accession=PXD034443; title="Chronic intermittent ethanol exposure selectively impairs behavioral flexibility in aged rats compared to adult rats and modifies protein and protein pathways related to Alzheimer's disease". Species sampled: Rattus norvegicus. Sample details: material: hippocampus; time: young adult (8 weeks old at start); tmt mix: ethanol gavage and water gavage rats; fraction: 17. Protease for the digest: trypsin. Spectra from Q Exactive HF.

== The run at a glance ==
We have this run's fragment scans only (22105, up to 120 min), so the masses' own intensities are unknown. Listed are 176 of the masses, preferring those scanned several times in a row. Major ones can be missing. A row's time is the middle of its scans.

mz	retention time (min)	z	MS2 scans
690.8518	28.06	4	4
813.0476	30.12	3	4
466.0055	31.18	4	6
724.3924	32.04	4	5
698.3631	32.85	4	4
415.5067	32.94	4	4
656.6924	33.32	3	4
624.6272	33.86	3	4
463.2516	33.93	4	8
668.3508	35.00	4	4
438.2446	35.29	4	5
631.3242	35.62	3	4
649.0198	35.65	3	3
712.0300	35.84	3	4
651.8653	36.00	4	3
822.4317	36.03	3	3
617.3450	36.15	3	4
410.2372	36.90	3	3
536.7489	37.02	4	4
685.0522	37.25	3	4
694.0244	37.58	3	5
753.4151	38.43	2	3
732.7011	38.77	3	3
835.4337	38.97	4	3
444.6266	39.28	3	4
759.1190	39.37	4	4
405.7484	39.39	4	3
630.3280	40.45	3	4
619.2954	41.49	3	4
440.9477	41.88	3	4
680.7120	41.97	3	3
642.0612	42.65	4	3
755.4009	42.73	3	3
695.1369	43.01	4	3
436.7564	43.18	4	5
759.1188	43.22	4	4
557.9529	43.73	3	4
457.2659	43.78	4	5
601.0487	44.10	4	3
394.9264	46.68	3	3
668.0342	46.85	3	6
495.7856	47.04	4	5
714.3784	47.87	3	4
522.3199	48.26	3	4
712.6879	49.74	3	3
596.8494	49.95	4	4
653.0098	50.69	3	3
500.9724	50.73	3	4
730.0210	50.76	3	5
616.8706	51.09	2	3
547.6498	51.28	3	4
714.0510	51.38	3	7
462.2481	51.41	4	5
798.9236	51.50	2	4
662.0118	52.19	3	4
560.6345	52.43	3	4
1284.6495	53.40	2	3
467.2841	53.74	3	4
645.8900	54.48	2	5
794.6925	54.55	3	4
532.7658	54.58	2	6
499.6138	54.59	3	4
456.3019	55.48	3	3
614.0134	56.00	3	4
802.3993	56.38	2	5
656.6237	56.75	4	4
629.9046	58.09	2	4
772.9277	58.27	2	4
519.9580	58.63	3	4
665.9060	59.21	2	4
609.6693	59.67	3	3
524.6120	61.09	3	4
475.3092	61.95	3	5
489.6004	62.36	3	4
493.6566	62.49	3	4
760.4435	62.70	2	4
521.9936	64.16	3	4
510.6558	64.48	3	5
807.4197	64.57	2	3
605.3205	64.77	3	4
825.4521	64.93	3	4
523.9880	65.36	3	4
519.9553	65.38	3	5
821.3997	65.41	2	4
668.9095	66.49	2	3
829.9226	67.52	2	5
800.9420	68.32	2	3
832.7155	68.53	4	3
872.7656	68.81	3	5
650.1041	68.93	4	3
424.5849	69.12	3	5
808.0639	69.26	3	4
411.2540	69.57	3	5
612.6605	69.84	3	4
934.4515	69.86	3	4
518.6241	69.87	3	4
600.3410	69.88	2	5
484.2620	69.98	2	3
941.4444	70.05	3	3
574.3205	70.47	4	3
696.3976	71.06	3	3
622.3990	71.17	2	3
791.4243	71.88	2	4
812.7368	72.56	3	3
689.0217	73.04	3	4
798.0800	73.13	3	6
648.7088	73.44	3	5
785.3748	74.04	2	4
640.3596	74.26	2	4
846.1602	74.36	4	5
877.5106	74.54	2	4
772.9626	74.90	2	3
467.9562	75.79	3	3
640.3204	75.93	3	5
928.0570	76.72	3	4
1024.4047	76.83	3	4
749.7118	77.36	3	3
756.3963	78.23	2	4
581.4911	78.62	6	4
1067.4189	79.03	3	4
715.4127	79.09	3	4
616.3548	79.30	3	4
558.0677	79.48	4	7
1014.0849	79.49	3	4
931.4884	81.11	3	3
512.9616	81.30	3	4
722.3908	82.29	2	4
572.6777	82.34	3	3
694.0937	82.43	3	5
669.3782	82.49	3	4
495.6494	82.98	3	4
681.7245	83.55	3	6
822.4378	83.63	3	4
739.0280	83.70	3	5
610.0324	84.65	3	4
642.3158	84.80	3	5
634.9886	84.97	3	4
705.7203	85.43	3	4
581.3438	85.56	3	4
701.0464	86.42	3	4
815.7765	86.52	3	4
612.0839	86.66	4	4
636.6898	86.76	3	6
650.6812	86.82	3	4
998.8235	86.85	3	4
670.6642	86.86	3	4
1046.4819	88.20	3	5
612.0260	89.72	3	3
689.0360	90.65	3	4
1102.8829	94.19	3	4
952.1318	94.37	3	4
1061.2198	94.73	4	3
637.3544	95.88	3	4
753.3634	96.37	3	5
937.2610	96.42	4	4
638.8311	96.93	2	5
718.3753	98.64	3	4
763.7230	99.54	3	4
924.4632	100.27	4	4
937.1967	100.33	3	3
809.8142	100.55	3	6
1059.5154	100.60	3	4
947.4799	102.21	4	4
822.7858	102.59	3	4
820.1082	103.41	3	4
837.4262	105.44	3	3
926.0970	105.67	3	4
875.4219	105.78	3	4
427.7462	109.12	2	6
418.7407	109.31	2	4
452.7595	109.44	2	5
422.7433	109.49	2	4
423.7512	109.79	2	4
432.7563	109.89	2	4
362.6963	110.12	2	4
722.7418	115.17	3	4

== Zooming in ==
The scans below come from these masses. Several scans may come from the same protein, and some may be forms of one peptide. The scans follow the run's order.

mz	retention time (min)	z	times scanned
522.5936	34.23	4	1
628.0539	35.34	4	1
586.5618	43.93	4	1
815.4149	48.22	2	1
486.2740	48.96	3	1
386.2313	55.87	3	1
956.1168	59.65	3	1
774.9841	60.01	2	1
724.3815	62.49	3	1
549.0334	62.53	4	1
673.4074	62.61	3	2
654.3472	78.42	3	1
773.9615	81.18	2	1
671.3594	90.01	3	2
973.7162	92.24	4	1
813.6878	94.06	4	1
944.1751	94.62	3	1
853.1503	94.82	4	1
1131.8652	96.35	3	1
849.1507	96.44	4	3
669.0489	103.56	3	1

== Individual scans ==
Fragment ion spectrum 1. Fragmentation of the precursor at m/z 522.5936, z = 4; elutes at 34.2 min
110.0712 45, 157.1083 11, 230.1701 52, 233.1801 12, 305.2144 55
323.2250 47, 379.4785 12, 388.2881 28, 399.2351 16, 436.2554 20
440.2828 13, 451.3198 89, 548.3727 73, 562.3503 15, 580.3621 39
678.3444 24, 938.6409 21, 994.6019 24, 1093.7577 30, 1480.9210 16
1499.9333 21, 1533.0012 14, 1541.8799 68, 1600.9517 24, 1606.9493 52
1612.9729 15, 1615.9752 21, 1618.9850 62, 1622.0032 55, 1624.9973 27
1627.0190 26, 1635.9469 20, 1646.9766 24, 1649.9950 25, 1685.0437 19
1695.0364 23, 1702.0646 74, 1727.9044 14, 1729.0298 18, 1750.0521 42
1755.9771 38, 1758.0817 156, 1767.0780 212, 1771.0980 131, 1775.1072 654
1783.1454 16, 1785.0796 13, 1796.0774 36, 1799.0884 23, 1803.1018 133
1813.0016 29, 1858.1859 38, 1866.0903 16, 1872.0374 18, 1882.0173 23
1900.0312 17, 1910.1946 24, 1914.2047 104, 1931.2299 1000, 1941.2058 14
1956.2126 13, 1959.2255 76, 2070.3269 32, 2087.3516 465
Top hit: RLEYK(tmtpro)PIK(tmtpro)K(tmtpro) (uncertain)
Protein: Pyruvate carboxylase, mitochondrial (Pc, P52873), if the peptide is right
Annotation: whole tag at 305.2144, b3 at 399.2351, y1 at 451.3198, b5 at 994.6019, y4 at 1093.7577, p at 2087.3516

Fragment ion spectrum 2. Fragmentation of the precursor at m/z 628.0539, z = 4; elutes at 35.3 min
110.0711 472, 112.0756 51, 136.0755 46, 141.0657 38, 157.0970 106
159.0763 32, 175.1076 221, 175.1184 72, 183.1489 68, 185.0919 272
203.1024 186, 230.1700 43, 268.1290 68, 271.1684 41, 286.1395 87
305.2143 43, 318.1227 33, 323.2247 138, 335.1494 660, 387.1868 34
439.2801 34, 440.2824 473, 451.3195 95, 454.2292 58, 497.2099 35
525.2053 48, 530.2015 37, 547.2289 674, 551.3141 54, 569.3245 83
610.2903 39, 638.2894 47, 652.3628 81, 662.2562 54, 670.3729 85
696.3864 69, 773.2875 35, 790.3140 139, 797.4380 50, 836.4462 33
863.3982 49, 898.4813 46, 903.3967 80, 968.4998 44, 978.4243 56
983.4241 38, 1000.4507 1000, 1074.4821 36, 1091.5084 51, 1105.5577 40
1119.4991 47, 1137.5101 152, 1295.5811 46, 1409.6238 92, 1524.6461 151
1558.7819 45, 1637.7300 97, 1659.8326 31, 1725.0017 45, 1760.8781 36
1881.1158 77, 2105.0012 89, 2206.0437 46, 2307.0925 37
Top hit: (tmtpro)-TTTTYLDNGTHPIQDPDC(cam)R (secure)
Protein: CACN subunit beta associated regulatory protein (Cbarp, F1MAS1)
Annotation: H immonium at 110.0711, Y immonium at 136.0755, internal GT-18 at 141.0657, internal GT at 159.0763, internal TT-28 at 175.1076, y1 at 175.1184, internal TT-18 at 185.0919, internal TT at 203.1024, whole tag at 305.2143, y2-17 at 318.1227, y2 at 335.1494, internal PIQD at 454.2292, y4-17 at 530.2015, y4 at 547.2289, y5 at 662.2562, y6-17 at 773.2875, y6 at 790.3140, y7 at 903.3967, y8-17 at 983.4241, y8 at 1000.4507, y9-18 at 1119.4991, y9 at 1137.5101, y11 at 1295.5811, y12 at 1409.6238, y13 at 1524.6461, y14 at 1637.7300

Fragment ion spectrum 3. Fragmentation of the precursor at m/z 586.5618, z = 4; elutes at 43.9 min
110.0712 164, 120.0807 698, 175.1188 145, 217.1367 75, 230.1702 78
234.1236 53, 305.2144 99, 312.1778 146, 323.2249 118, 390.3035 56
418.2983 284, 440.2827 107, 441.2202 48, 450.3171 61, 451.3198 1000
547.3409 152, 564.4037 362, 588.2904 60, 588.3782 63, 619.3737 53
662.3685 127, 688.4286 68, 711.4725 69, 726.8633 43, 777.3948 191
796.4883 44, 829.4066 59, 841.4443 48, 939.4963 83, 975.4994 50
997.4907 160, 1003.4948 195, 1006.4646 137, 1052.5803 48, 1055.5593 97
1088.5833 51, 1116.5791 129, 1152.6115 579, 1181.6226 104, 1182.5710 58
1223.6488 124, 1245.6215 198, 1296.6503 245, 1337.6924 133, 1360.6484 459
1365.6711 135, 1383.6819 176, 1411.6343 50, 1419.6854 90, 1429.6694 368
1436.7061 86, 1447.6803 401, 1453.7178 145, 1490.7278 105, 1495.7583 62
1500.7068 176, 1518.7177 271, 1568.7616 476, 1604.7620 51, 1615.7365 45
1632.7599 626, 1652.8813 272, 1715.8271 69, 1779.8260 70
Top hit: (tmtpro)-REEM(ox)HLEDSANFIK(tmtpro) (secure)
Protein: Sarcoplasmic/endoplasmic reticulum calcium ATPase 2 (Atp2a2, P11507)
Annotation: H immonium at 110.0712, F immonium at 120.0807, whole tag at 305.2144, y1 at 451.3198, y2 at 564.4037, y3 at 711.4725, b5-64 at 939.4963, a5 at 975.4994, b5 at 1003.4948, b6-64 at 1052.5803, a6 at 1088.5833, b6 at 1116.5791, b7-64 at 1181.6226, b7 at 1245.6215, b8-64 at 1296.6503, b8 at 1360.6484, b9-64 at 1383.6819, a9 at 1419.6854, b9-18 at 1429.6694, b9 at 1447.6803, a10 at 1490.7278, b10-18 at 1500.7068, b10 at 1518.7177, b11-64 at 1568.7616, a11 at 1604.7620, b11-17 at 1615.7365, b11 at 1632.7599, b12-64 at 1715.8271, b12 at 1779.8260

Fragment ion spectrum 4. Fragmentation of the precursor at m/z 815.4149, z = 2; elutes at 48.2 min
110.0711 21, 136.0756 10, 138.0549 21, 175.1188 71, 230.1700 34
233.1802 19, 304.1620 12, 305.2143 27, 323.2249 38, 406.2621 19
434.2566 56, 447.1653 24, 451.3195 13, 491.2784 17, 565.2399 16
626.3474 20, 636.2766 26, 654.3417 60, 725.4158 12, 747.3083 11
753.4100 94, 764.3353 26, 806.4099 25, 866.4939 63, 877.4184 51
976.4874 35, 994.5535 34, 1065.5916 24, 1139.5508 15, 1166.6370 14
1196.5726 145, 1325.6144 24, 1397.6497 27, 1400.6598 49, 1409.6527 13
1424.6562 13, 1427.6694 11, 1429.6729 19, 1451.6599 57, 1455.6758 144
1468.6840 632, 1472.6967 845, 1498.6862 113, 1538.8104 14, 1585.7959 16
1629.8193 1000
Top hit: (tmtpro)-EGYVLQATC(cam)ER (secure)
Protein: Myosin phosphatase Rho-interacting protein (Mprip, Q9ERE6)
Annotation: Y immonium at 136.0756, y1 at 175.1188, y2 at 304.1620, whole tag at 305.2143, a1 at 406.2621, b1 at 434.2566, y3-17 at 447.1653, b2 at 491.2784, y4 at 565.2399, a3 at 626.3474, y5 at 636.2766, b3 at 654.3417, a4 at 725.4158, y6-17 at 747.3083, b4 at 753.4100, y6 at 764.3353, p-18^2+ at 806.4099, b5 at 866.4939, y7 at 877.4184, y8 at 976.4874, b6 at 994.5535, b7 at 1065.5916, y9 at 1139.5508, b8 at 1166.6370, y10 at 1196.5726, p at 1629.8193

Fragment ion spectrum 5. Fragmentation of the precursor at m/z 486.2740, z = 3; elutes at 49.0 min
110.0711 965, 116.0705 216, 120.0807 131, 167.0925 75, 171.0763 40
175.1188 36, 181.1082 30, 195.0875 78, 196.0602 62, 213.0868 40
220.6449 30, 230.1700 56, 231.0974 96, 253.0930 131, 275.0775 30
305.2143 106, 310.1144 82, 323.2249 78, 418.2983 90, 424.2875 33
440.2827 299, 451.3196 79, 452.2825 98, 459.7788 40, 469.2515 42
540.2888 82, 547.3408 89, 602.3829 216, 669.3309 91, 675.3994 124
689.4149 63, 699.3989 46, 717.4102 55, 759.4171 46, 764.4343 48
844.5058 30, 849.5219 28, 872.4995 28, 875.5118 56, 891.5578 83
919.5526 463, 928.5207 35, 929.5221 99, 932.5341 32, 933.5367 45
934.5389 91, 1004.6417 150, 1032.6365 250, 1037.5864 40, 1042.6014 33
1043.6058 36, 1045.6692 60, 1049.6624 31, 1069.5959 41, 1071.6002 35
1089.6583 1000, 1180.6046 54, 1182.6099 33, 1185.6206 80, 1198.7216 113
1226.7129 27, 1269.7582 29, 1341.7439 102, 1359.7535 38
Top hit: (tmtpro)-IEQIEAGT(-h2o)PGR (outside chance)
Protein: Thioredoxin reductase 1, cytoplasmic (Txnrd1, O89049), if the peptide is right
Annotation: y1 at 175.1188, whole tag at 305.2143, b1 at 418.2983, y5 at 469.2515, y6 at 540.2888, b2 at 547.3408, y7 at 669.3309, b3 at 675.3994

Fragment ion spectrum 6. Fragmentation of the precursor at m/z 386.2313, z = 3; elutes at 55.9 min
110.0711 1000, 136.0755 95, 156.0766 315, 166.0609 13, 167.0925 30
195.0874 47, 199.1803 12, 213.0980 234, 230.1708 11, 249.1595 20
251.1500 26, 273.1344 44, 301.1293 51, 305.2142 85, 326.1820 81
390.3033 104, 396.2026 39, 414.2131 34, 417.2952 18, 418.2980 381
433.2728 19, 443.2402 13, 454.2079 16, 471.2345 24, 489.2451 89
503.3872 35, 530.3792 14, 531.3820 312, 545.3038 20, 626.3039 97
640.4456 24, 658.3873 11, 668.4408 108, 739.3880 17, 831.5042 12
Top hit: (tmtpro)-LLHYLGH (secure)
Protein: Pyruvate carboxylase, mitochondrial (Pc, P52873)
Annotation: H immonium at 110.0711, Y immonium at 136.0755, y1 at 156.0766, y2-18 at 195.0874, y2 at 213.0980, internal LH at 251.1500, internal HY-28 at 273.1344, internal HY at 301.1293, whole tag at 305.2142, y3 at 326.1820, a1 at 390.3033, internal LHY at 414.2131, b1 at 418.2980, y4-18 at 471.2345, y4 at 489.2451, a2 at 503.3872, b2 at 531.3820, y5 at 626.3039, a3 at 640.4456, b3 at 668.4408, y6 at 739.3880, b4 at 831.5042

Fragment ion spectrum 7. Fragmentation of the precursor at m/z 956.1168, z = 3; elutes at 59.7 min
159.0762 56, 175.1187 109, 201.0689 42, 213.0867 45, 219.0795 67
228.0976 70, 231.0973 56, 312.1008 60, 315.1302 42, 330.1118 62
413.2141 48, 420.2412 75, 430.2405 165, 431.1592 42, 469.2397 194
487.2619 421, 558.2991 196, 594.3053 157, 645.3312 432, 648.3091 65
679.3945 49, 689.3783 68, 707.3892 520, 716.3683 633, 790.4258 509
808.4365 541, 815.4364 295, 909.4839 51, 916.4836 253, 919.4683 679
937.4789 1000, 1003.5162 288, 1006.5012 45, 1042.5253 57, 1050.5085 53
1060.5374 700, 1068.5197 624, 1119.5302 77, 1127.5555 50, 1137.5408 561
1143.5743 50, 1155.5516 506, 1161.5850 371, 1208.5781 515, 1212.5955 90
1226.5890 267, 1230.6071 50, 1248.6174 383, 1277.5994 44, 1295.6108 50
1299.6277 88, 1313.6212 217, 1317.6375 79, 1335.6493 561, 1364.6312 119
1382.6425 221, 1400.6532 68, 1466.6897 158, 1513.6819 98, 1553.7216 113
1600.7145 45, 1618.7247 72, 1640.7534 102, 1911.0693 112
Top hit: (tmtpro)-DSSLTEMSASSMSSTGSTVASAGPSAR (secure)
Protein: Serine/threonine-protein kinase MARK1 (Mark1, O08678)
Annotation: internal SA at 159.0762, y1 at 175.1187, internal MS-18 at 201.0689, internal TE-18 at 213.0867, internal MS at 219.0795, internal TE at 231.0973, y4-17 at 413.2141, b1 at 420.2412, y4 at 430.2405, y5 at 487.2619, y6 at 558.2991, b3 at 594.3053, y7 at 645.3312, a4 at 679.3945, b4-18 at 689.3783, b4 at 707.3892, y8 at 716.3683, b5-18 at 790.4258, b5 at 808.4365, y9 at 815.4364, a6 at 909.4839, y10 at 916.4836, b6-18 at 919.4683, b6 at 937.4789, y11 at 1003.5162, y12-18 at 1042.5253, b7-18 at 1050.5085, y12 at 1060.5374, b7 at 1068.5197, a8 at 1127.5555, b8-18 at 1137.5408, y13-18 at 1143.5743, b8 at 1155.5516, y13 at 1161.5850, b9-18 at 1208.5781, b9 at 1226.5890, y14-18 at 1230.6071, y14 at 1248.6174, b10-18 at 1295.6108, b10 at 1313.6212, y15-18 at 1317.6375, y15 at 1335.6493, b11-18 at 1382.6425, b11 at 1400.6532, y16 at 1466.6897, b12-18 at 1513.6819, y17 at 1553.7216, b13-18 at 1600.7145, b13 at 1618.7247, y18 at 1640.7534

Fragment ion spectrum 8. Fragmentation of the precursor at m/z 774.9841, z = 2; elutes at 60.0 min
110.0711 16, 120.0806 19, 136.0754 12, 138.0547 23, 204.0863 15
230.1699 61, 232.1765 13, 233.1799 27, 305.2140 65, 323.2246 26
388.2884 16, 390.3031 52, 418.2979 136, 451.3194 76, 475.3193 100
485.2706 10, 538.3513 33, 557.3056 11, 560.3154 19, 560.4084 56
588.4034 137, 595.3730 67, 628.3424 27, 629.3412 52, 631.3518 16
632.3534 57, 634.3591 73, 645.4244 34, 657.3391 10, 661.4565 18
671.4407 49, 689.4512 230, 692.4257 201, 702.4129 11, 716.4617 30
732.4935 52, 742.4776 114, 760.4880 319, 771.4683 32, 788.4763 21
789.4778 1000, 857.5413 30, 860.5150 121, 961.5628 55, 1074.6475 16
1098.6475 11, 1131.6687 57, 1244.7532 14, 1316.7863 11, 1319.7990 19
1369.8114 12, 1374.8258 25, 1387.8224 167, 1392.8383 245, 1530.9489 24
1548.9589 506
Top hit: (tmtpro)-LGLTAPPGSK(tmtpro) (secure)
Protein: SH3 domain-binding glutamic acid-rich-like protein 1 (Sh3bgrl, A0A8I6GHH3)
Annotation: whole tag at 305.2140, a1 at 390.3031, b1 at 418.2979, y1 at 451.3194, b2 at 475.3193, y2 at 538.3513, a3 at 560.4084, b3 at 588.4034, y3 at 595.3730, a4 at 661.4565, b4-18 at 671.4407, b4 at 689.4512, y4 at 692.4257, a5 at 732.4935, b5-18 at 742.4776, b5 at 760.4880, y5-18 at 771.4683, y5 at 789.4778, b6 at 857.5413, y6 at 860.5150, y7 at 961.5628, y8 at 1074.6475, b9 at 1098.6475, y9 at 1131.6687, p at 1548.9589

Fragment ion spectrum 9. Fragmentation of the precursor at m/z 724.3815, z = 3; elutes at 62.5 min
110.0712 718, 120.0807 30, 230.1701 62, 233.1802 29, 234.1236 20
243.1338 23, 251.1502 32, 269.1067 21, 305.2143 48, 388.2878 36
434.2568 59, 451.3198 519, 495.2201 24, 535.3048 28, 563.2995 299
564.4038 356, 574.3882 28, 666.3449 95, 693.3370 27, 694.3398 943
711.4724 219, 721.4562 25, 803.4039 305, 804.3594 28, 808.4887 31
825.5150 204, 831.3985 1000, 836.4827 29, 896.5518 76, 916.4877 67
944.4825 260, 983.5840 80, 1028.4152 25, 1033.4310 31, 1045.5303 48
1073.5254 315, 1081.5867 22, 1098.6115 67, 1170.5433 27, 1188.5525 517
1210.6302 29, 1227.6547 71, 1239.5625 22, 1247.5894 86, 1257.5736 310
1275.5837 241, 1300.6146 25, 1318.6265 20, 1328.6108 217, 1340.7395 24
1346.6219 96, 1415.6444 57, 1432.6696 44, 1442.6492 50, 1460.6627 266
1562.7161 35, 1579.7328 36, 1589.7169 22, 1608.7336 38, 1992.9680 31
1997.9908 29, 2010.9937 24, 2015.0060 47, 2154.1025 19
Relative to scan 3, this peptide measures about 172.10 Da lighter. Shared peaks include that scan's y1, y2 and y3. Moved by the same mass: that scan's b5 to 831.3985 (b4 here), b6 to 944.4825 (b5 here), b7 to 1073.5254 (b6 here), b8 to 1188.5525 (b7 here), b9 to 1275.5837 (b8 here).
Top hit: (tmtpro)-EEMHLEDSANFIK(tmtpro) (secure)
Protein: Sarcoplasmic/endoplasmic reticulum calcium ATPase 2 (Atp2a2, P11507)
Annotation: H immonium at 110.0712, F immonium at 120.0807, internal LE at 243.1338, internal HL at 251.1502, internal MH at 269.1067, whole tag at 305.2143, b1 at 434.2568, y1 at 451.3198, internal HLED at 495.2201, a2 at 535.3048, b2 at 563.2995, y2 at 564.4038, a3 at 666.3449, b3 at 694.3398, y3 at 711.4724, a4 at 803.4039, y4-17 at 808.4887, y4 at 825.5150, b4 at 831.3985, y5 at 896.5518, a5 at 916.4877, b5 at 944.4825, y6 at 983.5840, a6 at 1045.5303, b6 at 1073.5254, y7-17 at 1081.5867, y7 at 1098.6115, b7-18 at 1170.5433, b7 at 1188.5525, y8-17 at 1210.6302, y8 at 1227.6547, a8 at 1247.5894, b8-18 at 1257.5736, b8 at 1275.5837, a9 at 1318.6265, b9-18 at 1328.6108, y9 at 1340.7395, b9 at 1346.6219, a10 at 1432.6696, b10-18 at 1442.6492, b10 at 1460.6627, b11-18 at 1589.7169

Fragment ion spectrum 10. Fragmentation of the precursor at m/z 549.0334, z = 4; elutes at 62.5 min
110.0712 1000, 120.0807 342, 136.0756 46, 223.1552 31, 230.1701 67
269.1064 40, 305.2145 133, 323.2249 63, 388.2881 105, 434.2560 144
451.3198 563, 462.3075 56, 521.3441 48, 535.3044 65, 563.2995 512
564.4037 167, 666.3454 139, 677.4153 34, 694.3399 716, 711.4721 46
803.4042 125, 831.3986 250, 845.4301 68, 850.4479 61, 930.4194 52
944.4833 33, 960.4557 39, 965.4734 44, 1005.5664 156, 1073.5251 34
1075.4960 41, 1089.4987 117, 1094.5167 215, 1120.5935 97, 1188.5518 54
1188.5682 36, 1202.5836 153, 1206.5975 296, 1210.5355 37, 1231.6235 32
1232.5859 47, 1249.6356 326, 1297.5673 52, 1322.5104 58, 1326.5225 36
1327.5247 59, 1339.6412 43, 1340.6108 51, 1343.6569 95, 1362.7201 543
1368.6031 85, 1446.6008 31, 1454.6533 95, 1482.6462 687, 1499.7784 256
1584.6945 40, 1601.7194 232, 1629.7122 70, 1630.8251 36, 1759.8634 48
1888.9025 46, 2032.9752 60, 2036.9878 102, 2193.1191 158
Relative to scan 9, the neutral mass is about 21.98 Da heavier. Recurring here: that scan's b2, b3, b4, b5, b6, y1, y2 and y3. Shifted by that mass: scan 9's b7 to 1210.5355, b8 to 1297.5673, b9 to 1368.6031, b10 to 1482.6462, y7 to 1120.5935.
Top hit: (tmtpro)-EEMHLEDSANFIK(tmtpro) and a sodium ion in place of a proton (+21.982 Da), position not fixed by the fragments (probable)
Protein: Sarcoplasmic/endoplasmic reticulum calcium ATPase 2 (Atp2a2, P11507)
Annotation: H immonium at 110.0712, F immonium at 120.0807, internal MH at 269.1064, whole tag at 305.2145, b1 at 434.2560, y1 at 451.3198, a2 at 535.3044, b2 at 563.2995, y2 at 564.4037, a3 at 666.3454, b3 at 694.3399, y3 at 711.4721, a4 at 803.4042, b4 at 831.3986, b5 at 944.4833, b6 at 1073.5251, y7 at 1120.5935, b7 at 1210.5355, y8-18 at 1231.6235, y8 at 1249.6356, b8 at 1297.5673, a9 at 1340.6108, y9 at 1362.7201, b9 at 1368.6031, a10 at 1454.6533, b10 at 1482.6462, y10 at 1499.7784, a11 at 1601.7194, b11 at 1629.7122, y11 at 1630.8251, y12 at 1759.8634, p at 2193.1191

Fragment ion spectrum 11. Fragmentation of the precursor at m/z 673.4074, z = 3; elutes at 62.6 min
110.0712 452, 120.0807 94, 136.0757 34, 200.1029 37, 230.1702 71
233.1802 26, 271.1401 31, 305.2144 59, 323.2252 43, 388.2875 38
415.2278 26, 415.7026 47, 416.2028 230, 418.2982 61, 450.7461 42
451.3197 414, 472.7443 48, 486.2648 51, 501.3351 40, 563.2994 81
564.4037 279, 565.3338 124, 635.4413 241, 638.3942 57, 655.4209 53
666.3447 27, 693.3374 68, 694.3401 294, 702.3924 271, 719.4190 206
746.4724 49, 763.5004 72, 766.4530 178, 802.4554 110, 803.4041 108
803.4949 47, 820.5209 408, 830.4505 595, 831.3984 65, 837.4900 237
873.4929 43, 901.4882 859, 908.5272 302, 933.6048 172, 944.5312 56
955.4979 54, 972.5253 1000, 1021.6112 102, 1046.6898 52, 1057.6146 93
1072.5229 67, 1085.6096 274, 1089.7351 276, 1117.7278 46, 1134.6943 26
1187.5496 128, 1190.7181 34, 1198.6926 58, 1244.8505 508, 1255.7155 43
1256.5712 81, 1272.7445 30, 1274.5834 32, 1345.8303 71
Top hit: (tmtpro)-LM(ox)HQAALLGQALK(tmtpro) (secure)
Protein: Thioredoxin reductase 1, cytoplasmic (Txnrd1, O89049)
Annotation: H immonium at 110.0712, internal QA at 200.1029, internal QAA at 271.1401, whole tag at 305.2144, b1 at 418.2982, y1 at 451.3197, b2-64 at 501.3351, y2 at 564.4037, b2 at 565.3338, y3 at 635.4413, b3-64 at 638.3942, b3 at 702.3924, y4-17 at 746.4724, y4 at 763.5004, b4-64 at 766.4530, a4 at 802.4554, y5-17 at 803.4949, y5 at 820.5209, b4 at 830.4505, b5-64 at 837.4900, a5 at 873.4929, b5 at 901.4882, b6-64 at 908.5272, y6 at 933.6048, a6 at 944.5312, b6-17 at 955.4979, b6 at 972.5253, b7-64 at 1021.6112, y7 at 1046.6898, a7 at 1057.6146, b7 at 1085.6096, y8 at 1117.7278, b8-64 at 1134.6943, b8 at 1198.6926, b9 at 1255.7155

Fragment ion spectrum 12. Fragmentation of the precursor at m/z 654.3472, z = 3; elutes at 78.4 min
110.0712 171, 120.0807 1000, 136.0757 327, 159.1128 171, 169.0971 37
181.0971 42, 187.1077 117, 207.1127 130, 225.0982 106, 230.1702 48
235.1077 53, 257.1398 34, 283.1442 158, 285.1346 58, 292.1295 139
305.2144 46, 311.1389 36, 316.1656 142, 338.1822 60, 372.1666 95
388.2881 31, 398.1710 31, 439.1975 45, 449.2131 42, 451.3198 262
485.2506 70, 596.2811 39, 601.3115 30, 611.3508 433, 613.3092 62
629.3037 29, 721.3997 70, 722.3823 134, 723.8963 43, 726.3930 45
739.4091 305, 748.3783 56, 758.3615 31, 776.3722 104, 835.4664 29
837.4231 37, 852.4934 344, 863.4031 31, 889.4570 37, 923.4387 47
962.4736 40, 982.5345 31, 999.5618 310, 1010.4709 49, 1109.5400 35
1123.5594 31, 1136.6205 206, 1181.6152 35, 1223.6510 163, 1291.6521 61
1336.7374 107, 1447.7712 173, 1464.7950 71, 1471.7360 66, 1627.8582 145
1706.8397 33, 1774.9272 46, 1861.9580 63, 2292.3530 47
Top hit: VSFYQLSHFLQC(cam)K(tmtpro) (secure)
Protein: Sarcoplasmic/endoplasmic reticulum calcium ATPase 2 (Atp2a2, P11507)
Annotation: H immonium at 110.0712, F immonium at 120.0807, Y immonium at 136.0757, a2 at 159.1128, b2-18 at 169.0971, b2 at 187.1077, internal SF-28 at 207.1127, internal SH at 225.0982, internal SF at 235.1077, internal HF-28 at 257.1398, internal FY-28 at 283.1442, internal HF at 285.1346, internal YQ at 292.1295, whole tag at 305.2144, internal FY at 311.1389, b3-18 at 316.1656, internal LSH at 338.1822, internal SHF at 372.1666, internal SFY at 398.1710, internal FYQ at 439.1975, y1 at 451.3198, internal LSHF at 485.2506, y2 at 611.3508, y3-18 at 721.3997, y3-17 at 722.3823, y9-18^2+ at 723.8963, y3 at 739.4091, y4-17 at 835.4664, y4 at 852.4934, b8 at 962.4736, y5-17 at 982.5345, y5 at 999.5618, b9 at 1109.5400, y6 at 1136.6205, y7 at 1223.6510, y8 at 1336.7374, y9-17 at 1447.7712, y9 at 1464.7950, y10 at 1627.8582, y11 at 1774.9272, y12 at 1861.9580

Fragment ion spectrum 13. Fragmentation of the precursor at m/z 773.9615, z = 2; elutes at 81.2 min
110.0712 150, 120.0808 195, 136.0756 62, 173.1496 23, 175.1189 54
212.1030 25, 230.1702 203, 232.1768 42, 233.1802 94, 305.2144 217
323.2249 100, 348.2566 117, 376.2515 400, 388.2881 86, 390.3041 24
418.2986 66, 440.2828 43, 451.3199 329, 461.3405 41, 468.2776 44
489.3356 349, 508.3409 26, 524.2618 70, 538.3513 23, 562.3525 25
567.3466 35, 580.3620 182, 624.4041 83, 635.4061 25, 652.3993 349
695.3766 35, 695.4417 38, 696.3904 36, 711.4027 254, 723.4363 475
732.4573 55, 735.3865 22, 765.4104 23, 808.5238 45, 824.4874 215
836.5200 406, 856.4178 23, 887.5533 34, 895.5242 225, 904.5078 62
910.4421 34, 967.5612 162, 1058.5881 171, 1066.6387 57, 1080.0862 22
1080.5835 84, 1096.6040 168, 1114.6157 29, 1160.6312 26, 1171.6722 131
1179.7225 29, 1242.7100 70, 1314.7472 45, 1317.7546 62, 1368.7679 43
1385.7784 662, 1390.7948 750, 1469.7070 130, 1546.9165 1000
Top hit: (tmtpro)-ALYALMEK(tmtpro) (secure)
Protein: ubiquitinyl hydrolase 1 (Otud7b, A0A0G2K5N0)
Annotation: Y immonium at 136.0756, whole tag at 305.2144, a1 at 348.2566, b1 at 376.2515, y1 at 451.3199, a2 at 461.3405, b2 at 489.3356, y2-18 at 562.3525, y2 at 580.3620, a3 at 624.4041, b3 at 652.3993, a4 at 695.4417, y3 at 711.4027, b4 at 723.4363, a5 at 808.5238, y4 at 824.4874, b5 at 836.5200, y5 at 895.5242, b6 at 967.5612, y6 at 1058.5881, b7 at 1096.6040, y7 at 1171.6722, p at 1546.9165

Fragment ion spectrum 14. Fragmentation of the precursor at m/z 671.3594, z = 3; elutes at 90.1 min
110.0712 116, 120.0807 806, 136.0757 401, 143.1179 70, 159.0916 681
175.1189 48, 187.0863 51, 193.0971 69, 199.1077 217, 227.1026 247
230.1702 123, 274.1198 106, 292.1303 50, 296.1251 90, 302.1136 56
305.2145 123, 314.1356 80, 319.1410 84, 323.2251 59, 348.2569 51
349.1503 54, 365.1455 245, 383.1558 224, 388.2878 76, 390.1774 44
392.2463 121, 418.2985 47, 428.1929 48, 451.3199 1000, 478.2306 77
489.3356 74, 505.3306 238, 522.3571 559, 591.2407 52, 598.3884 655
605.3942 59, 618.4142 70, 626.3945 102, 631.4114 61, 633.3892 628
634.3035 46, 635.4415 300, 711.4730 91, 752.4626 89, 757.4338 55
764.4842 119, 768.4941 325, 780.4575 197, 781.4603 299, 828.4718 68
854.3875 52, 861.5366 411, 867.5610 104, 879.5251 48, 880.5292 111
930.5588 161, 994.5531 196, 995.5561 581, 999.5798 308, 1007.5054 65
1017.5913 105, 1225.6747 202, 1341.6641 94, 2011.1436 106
Top hit: FGNAMLYGYQVGLFK(tmtpro) (secure)
Protein: Serine beta-lactamase-like protein LACTB, mitochondrial (Lactb, D3ZFJ6)
Annotation: F immonium at 120.0807, Y immonium at 136.0757, b2-18 at 187.0863, b3-17 at 302.1136, whole tag at 305.2145, b3 at 319.1410, internal GYQ at 349.1503, b4 at 390.1774, y1 at 451.3199, y2 at 598.3884, b6 at 634.3035, y3 at 711.4730, y4 at 768.4941, b8 at 854.3875, y5 at 867.5610

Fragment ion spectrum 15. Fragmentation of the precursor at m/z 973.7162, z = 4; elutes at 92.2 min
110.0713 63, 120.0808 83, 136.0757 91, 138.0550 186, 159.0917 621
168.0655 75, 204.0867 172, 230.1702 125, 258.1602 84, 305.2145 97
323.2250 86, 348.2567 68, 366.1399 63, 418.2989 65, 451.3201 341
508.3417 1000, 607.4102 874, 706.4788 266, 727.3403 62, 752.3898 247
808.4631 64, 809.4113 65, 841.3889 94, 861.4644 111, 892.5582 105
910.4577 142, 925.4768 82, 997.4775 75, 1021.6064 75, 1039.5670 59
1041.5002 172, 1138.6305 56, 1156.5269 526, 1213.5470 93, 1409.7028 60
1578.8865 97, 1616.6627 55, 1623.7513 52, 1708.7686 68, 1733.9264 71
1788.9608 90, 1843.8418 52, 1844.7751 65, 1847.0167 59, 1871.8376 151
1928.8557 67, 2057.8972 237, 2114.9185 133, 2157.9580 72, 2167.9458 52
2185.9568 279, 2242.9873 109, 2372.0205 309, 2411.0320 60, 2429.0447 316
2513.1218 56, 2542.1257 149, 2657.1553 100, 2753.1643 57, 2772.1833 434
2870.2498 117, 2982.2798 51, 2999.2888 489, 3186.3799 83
Top hit: (tmtpro)-GGAFDGTMN(deam)GPFGHGYGEGAGEGIDDVEWVVGK(tmtpro) (secure)
Protein: EH domain-containing protein 1 (Ehd1, Q641Z6)
Annotation: H immonium at 110.0713, F immonium at 120.0808, Y immonium at 136.0757, W immonium at 159.0917, whole tag at 305.2145, y1 at 451.3201, y2 at 508.3417, y3 at 607.4102, y4 at 706.4788, b5 at 752.3898, b6 at 809.4113, y5 at 892.5582, b7 at 910.4577, y6 at 1021.6064, b8 at 1041.5002, b9 at 1156.5269, b10 at 1213.5470, b15 at 1708.7686, a16 at 1843.8418, b16 at 1871.8376, b17 at 1928.8557, b18 at 2057.8972, b19 at 2114.9185, a20 at 2157.9580, b20-18 at 2167.9458, b20 at 2185.9568, b21 at 2242.9873, b22 at 2372.0205, b23-18 at 2411.0320, b23 at 2429.0447, b24 at 2542.1257, b25 at 2657.1553, b26 at 2772.1833, b28-18 at 2982.2798, b29 at 3186.3799

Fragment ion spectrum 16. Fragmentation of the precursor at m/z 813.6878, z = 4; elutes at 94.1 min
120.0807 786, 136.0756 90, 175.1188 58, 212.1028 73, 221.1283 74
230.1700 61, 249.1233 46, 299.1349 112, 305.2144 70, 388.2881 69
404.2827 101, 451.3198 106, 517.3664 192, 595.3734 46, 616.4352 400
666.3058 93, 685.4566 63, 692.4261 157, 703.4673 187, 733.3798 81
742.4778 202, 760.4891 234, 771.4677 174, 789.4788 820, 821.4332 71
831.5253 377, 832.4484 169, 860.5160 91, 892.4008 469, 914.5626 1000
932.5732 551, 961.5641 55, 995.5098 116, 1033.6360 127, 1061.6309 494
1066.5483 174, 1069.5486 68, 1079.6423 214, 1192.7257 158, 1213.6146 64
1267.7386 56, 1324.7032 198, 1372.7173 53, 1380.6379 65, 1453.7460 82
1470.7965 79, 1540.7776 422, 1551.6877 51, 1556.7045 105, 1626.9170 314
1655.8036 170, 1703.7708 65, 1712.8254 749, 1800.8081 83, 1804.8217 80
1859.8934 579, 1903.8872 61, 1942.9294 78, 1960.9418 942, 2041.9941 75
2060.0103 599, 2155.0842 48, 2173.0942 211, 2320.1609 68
Top hit: (tmtpro)-VLVSGATFLVTFGDSEK(tmtpro)PETMVC(cam)R (secure)
Protein: Zinc finger FYVE domain-containing protein 21 (Zfyve21, D3ZVP7)
Annotation: F immonium at 120.0807, y1 at 175.1188, internal TF-28 at 221.1283, internal TF at 249.1233, whole tag at 305.2144, b1 at 404.2827, b2 at 517.3664, b3 at 616.4352, y5 at 666.3058, b4-18 at 685.4566, b4 at 703.4673, b5-18 at 742.4778, b5 at 760.4891, b6 at 831.5253, y7 at 892.4008, b7-18 at 914.5626, b7 at 932.5732, b8-18 at 1061.6309, b8 at 1079.6423, b9 at 1192.7257, y8 at 1324.7032, y9 at 1453.7460, y10 at 1540.7776, y11 at 1655.8036, y12 at 1712.8254, y13 at 1859.8934, y14-18 at 1942.9294, y14 at 1960.9418, y15-18 at 2041.9941, y15 at 2060.0103, y16-18 at 2155.0842, y16 at 2173.0942, y17 at 2320.1609

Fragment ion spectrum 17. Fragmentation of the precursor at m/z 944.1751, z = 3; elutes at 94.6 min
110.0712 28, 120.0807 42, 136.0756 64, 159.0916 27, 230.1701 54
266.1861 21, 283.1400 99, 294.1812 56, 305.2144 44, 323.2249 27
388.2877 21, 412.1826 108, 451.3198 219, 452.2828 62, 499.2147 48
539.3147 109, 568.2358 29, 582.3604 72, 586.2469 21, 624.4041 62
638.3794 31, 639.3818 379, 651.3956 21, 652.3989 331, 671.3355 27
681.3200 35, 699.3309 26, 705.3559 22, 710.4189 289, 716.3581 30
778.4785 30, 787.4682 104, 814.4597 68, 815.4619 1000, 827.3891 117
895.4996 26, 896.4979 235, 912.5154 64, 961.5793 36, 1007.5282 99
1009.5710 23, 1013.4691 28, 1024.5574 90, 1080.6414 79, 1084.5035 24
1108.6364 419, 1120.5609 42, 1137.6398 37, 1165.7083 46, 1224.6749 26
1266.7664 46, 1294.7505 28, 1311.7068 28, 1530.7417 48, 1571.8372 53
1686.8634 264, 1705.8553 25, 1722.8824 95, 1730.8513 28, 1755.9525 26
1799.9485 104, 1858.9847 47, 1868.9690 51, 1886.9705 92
Top hit: (tmtpro)-FSIYPPVPGQESSLQWAGMK(tmtpro) (secure)
Protein: Small ribosomal subunit protein uS11m (Mrps11, A6JC26)
Annotation: F immonium at 120.0807, Y immonium at 136.0756, W immonium at 159.0916, internal PGQ at 283.1400, internal PPV at 294.1812, whole tag at 305.2144, internal PGQE at 412.1826, y1 at 451.3198, b1 at 452.2828, internal PGQES at 499.2147, b2 at 539.3147, y2 at 582.3604, internal PGQESS at 586.2469, a3 at 624.4041, y3 at 639.3818, b3 at 652.3989, y4 at 710.4189, a4 at 787.4682, b4 at 815.4619, y5 at 896.4979, b5 at 912.5154, y6-17 at 1007.5282, b6 at 1009.5710, y6 at 1024.5574, a7 at 1080.6414, b7 at 1108.6364, y7 at 1137.6398, y8 at 1224.6749, y9 at 1311.7068, y13-17 at 1705.8553, y13 at 1722.8824

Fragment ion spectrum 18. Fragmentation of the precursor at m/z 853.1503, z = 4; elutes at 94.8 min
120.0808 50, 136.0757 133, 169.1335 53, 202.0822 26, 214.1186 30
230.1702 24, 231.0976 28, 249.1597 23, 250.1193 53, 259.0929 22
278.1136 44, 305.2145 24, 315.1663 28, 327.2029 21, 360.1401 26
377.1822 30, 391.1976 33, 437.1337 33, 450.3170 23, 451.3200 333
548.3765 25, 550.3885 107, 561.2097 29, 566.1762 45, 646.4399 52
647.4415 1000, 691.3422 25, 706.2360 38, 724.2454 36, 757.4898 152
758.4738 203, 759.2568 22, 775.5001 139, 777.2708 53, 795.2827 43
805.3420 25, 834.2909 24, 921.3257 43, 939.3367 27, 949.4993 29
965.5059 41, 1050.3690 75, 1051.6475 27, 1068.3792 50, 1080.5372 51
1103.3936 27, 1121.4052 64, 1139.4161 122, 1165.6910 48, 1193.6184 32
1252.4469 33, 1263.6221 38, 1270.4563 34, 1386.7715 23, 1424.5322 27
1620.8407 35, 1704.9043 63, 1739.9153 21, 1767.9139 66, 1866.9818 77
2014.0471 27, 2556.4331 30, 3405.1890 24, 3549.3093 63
Top hit: SSM(ox)DEGTAGSEAMATEEMSNLVNYIQPVK(tmtpro) (secure)
Protein: 1-phosphatidylinositol 4,5-bisphosphate phosphodiesterase beta-1 (Plcb1, P10687)
Annotation: Y immonium at 136.0757, internal SN at 202.0822, internal VN at 214.1186, internal TE at 231.0976, internal NY-28 at 250.1193, internal EE at 259.0929, internal NY at 278.1136, whole tag at 305.2145, internal SNL at 315.1663, internal NLV at 327.2029, internal TEE at 360.1401, internal VNY at 377.1822, internal NYI at 391.1976, b4 at 437.1337, y1 at 451.3200, y2 at 550.3885, b5 at 566.1762, y3 at 647.4415, b7-18 at 706.2360, b7 at 724.2454, y4-18 at 757.4898, y4-17 at 758.4738, y4 at 775.5001, b8-18 at 777.2708, b8 at 795.2827, b9-18 at 834.2909, b10-18 at 921.3257, b10 at 939.3367, b11-18 at 1050.3690, y6 at 1051.6475, b11 at 1068.3792, b12-18 at 1121.4052, b12 at 1139.4161, y7 at 1165.6910, b13-18 at 1252.4469, b13 at 1270.4563, b15-18 at 1424.5322

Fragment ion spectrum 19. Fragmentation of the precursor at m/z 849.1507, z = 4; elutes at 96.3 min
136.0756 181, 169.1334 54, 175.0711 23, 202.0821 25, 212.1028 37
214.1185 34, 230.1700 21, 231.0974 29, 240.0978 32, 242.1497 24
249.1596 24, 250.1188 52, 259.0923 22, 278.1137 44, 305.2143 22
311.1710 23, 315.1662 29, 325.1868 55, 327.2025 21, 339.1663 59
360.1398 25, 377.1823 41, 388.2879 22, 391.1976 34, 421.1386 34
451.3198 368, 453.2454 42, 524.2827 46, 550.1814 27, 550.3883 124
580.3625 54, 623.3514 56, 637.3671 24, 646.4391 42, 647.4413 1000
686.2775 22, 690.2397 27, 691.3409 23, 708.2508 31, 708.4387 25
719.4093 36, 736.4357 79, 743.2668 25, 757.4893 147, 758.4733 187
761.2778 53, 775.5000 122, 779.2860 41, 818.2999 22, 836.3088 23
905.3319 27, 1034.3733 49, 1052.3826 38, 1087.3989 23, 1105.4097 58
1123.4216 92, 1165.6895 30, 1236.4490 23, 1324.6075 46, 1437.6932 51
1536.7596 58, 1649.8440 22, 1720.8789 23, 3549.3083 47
Against scan 18, this peptide measures about 16.00 Da lighter. The peaks in common include scan 18's y1, y2, y3, y4 and y7. Shifted by that mass: scan 18's b4 to 421.1386, b5 to 550.1814, b7 to 708.2508, b8 to 779.2860, b11 to 1052.3826.
Top hit: SSMDEGTAGSEAMATEEMSNLVNYIQPVK(tmtpro) (probable)
Protein: 1-phosphatidylinositol 4,5-bisphosphate phosphodiesterase beta-1 (Plcb1, P10687)
Annotation: Y immonium at 136.0756, b2 at 175.0711, internal SN at 202.0821, internal VN at 214.1185, internal TE at 231.0974, internal IQ at 242.1497, internal EE at 259.0923, a3 at 278.1137, whole tag at 305.2143, internal SNL at 315.1662, internal QPV at 325.1868, internal NLV at 327.2025, internal TEE at 360.1398, internal VNY at 377.1823, internal NYI at 391.1976, b4 at 421.1386, y1 at 451.3198, b5 at 550.1814, y2 at 550.3883, y3 at 647.4413, b7-18 at 690.2397, b7 at 708.2508, y4-18 at 757.4893, y4-17 at 758.4733, b8-18 at 761.2778, y4 at 775.5000, b8 at 779.2860, b9-18 at 818.2999, b9 at 836.3088, b10-18 at 905.3319, b11-18 at 1034.3733, b11 at 1052.3826, b12-18 at 1105.4097, b12 at 1123.4216, y7 at 1165.6895, b13-18 at 1236.4490

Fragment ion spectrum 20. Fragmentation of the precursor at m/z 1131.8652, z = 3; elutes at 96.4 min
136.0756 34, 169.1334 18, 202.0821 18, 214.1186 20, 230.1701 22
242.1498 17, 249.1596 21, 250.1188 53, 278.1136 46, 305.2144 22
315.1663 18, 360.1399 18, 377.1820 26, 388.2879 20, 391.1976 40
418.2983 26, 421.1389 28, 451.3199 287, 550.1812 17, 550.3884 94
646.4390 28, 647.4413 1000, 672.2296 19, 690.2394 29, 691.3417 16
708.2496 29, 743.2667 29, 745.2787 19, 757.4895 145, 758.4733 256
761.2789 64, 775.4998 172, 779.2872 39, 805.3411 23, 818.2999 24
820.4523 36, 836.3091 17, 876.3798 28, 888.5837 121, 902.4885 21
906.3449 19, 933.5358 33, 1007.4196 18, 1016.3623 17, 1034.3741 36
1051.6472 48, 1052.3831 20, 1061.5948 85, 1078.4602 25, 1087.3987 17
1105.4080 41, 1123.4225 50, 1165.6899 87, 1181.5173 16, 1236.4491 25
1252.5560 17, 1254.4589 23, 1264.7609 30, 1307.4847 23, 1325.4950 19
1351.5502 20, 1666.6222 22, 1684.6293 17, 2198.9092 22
Same neutral mass as scan 19, in a different charge state and at about the same time. The peaks in common include scan 19's b9, b11, b12, y1, y2, y3, y4 and y7.
Top hit: SSMDEGTAGSEAMATEEMSNLVNYIQPVK(tmtpro) (secure)
Protein: 1-phosphatidylinositol 4,5-bisphosphate phosphodiesterase beta-1 (Plcb1, P10687)
Annotation: Y immonium at 136.0756, internal SN at 202.0821, internal VN at 214.1186, internal IQ at 242.1498, a3 at 278.1136, whole tag at 305.2144, internal SNL at 315.1663, internal TEE at 360.1399, internal VNY at 377.1820, internal NYI at 391.1976, b4 at 421.1389, y1 at 451.3199, b5 at 550.1812, y2 at 550.3884, y3 at 647.4413, b7-18 at 690.2394, b7 at 708.2496, y4-18 at 757.4895, y4-17 at 758.4733, b8-18 at 761.2789, y4 at 775.4998, b8 at 779.2872, b9-18 at 818.2999, b9 at 836.3091, y5 at 888.5837, b11-18 at 1034.3741, y6 at 1051.6472, b11 at 1052.3831, b12-18 at 1105.4080, b12 at 1123.4225, y7 at 1165.6899, b13-18 at 1236.4491, b13 at 1254.4589, y8 at 1264.7609, b14-18 at 1307.4847, b14 at 1325.4950, b17-18 at 1666.6222, b17 at 1684.6293

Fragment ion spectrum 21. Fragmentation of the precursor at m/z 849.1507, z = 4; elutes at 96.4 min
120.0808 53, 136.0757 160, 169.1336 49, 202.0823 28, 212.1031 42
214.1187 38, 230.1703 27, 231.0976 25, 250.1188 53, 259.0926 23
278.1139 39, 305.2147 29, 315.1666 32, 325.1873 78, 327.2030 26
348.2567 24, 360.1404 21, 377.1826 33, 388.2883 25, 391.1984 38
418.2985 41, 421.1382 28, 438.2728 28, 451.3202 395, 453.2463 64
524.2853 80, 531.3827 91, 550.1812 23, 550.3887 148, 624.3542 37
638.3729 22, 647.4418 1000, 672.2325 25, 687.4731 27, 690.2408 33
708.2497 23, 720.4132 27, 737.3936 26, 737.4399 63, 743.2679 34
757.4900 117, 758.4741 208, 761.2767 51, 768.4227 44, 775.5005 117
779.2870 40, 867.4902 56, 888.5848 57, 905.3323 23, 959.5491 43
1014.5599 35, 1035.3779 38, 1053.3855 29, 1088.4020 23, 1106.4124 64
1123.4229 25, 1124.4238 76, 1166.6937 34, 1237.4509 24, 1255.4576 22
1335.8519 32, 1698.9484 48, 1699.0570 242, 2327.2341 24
The same precursor as scan 19 and at about the same time. The peaks in common include scan 19's b5, b7, b8, b12, y1, y2, y3 and y4.
Top hit: SSMDEGTAGSEAMATEEMSNLVNYIQPVK(tmtpro) (probable)
Protein: 1-phosphatidylinositol 4,5-bisphosphate phosphodiesterase beta-1 (Plcb1, P10687)
Annotation: Y immonium at 136.0757, internal SN at 202.0823, internal VN at 214.1187, internal TE at 231.0976, internal EE at 259.0926, a3 at 278.1139, whole tag at 305.2147, internal SNL at 315.1666, internal QPV at 325.1873, internal NLV at 327.2030, internal TEE at 360.1404, internal VNY at 377.1826, internal NYI at 391.1984, b4 at 421.1382, internal IQPV at 438.2728, y1 at 451.3202, b5 at 550.1812, y2 at 550.3887, y3 at 647.4418, b7-18 at 690.2408, b7 at 708.2497, y4-18 at 757.4900, y4-17 at 758.4741, b8-18 at 761.2767, y4 at 775.5005, b8 at 779.2870, y5 at 888.5848, b10-18 at 905.3323, b12 at 1123.4229

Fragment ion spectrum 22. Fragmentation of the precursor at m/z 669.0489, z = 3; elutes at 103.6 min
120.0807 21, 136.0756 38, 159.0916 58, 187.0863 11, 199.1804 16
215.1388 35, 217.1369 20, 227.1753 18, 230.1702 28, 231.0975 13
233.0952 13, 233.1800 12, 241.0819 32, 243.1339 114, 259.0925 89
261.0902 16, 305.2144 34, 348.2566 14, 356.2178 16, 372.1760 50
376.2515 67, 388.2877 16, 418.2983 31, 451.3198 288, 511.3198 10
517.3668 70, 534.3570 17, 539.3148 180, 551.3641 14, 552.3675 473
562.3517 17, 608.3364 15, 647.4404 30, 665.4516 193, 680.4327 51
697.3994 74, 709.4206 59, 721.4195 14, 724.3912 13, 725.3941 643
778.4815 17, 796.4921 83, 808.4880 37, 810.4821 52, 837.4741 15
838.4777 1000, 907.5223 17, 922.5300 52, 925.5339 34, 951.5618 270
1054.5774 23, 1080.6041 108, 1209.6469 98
Top hit: (tmtpro)-AYWLLEEMLTK(tmtpro) (secure)
Protein: BAG cochaperone 4 (Bag4, A0ABZ3NN99)
Annotation: Y immonium at 136.0756, W immonium at 159.0916, internal LL-28 at 199.1804, internal LT at 215.1388, internal LL at 227.1753, internal EE-28 at 231.0975, internal EM-28 at 233.0952, internal EE-18 at 241.0819, internal LE at 243.1339, internal EE at 259.0925, internal EM at 261.0902, whole tag at 305.2144, a1 at 348.2566, internal LLE at 356.2178, internal LEE at 372.1760, b1 at 376.2515, y1 at 451.3198, a2 at 511.3198, y2-18 at 534.3570, b2 at 539.3148, y2 at 552.3675, y3-18 at 647.4404, y3 at 665.4516, a3 at 697.3994, b3 at 725.3941, y4-18 at 778.4815, y4 at 796.4921, a4 at 810.4821, b4 at 838.4777, y5-18 at 907.5223, y5 at 925.5339, b5 at 951.5618, y6 at 1054.5774, b6 at 1080.6041, b7 at 1209.6469

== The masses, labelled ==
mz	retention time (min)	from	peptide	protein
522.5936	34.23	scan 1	RLEYK(tmtpro)PIK(tmtpro)K(tmtpro) (uncertain)	Pc, if the peptide is right
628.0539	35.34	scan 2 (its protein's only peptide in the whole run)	(tmtpro)-TTTTYLDNGTHPIQDPDC(cam)R	Cbarp (rests on one peptide)
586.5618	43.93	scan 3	(tmtpro)-REEM(ox)HLEDSANFIK(tmtpro)	Atp2a2
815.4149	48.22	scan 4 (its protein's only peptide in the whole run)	(tmtpro)-EGYVLQATC(cam)ER	Mprip (rests on one peptide)
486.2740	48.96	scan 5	(tmtpro)-IEQIEAGT(-h2o)PGR (only a guess)	Txnrd1, if the peptide is right
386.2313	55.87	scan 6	(tmtpro)-LLHYLGH	Pc
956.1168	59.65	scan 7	(tmtpro)-DSSLTEMSASSMSSTGSTVASAGPSAR	Mark1
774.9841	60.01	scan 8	(tmtpro)-LGLTAPPGSK(tmtpro)	Sh3bgrl
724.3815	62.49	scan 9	(tmtpro)-EEMHLEDSANFIK(tmtpro)	Atp2a2
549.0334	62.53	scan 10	(tmtpro)-EEMHLEDSANFIK(tmtpro) + a sodium ion in place of a proton (+21.982 Da) (site open)	Atp2a2
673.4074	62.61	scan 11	(tmtpro)-LM(ox)HQAALLGQALK(tmtpro)	Txnrd1
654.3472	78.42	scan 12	VSFYQLSHFLQC(cam)K(tmtpro)	Atp2a2
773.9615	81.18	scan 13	(tmtpro)-ALYALMEK(tmtpro)	Otud7b
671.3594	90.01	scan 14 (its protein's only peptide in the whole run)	FGNAMLYGYQVGLFK(tmtpro)	Lactb (rests on one peptide)
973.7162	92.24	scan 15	(tmtpro)-GGAFDGTMN(deam)GPFGHGYGEGAGEGIDDVEWVVGK(tmtpro)	Ehd1
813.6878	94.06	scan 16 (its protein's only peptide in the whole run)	(tmtpro)-VLVSGATFLVTFGDSEK(tmtpro)PETMVC(cam)R	Zfyve21 (rests on one peptide)
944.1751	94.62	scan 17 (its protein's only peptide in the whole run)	(tmtpro)-FSIYPPVPGQESSLQWAGMK(tmtpro)	Mrps11 (rests on one peptide)
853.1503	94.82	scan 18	SSM(ox)DEGTAGSEAMATEEMSNLVNYIQPVK(tmtpro)	Plcb1
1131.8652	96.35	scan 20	SSMDEGTAGSEAMATEEMSNLVNYIQPVK(tmtpro)	Plcb1
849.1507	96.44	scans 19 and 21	SSMDEGTAGSEAMATEEMSNLVNYIQPVK(tmtpro)	Plcb1
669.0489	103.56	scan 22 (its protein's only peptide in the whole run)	(tmtpro)-AYWLLEEMLTK(tmtpro)	Bag4 (rests on one peptide)

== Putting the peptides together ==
- Scans 3, 9, 10 and 12: 3 peptides of Sarcoplasmic/endoplasmic reticulum calcium ATPase 2 (Atp2a2, P11507). These scans cover residues 572-585 and 864-876 of its 1043 residues.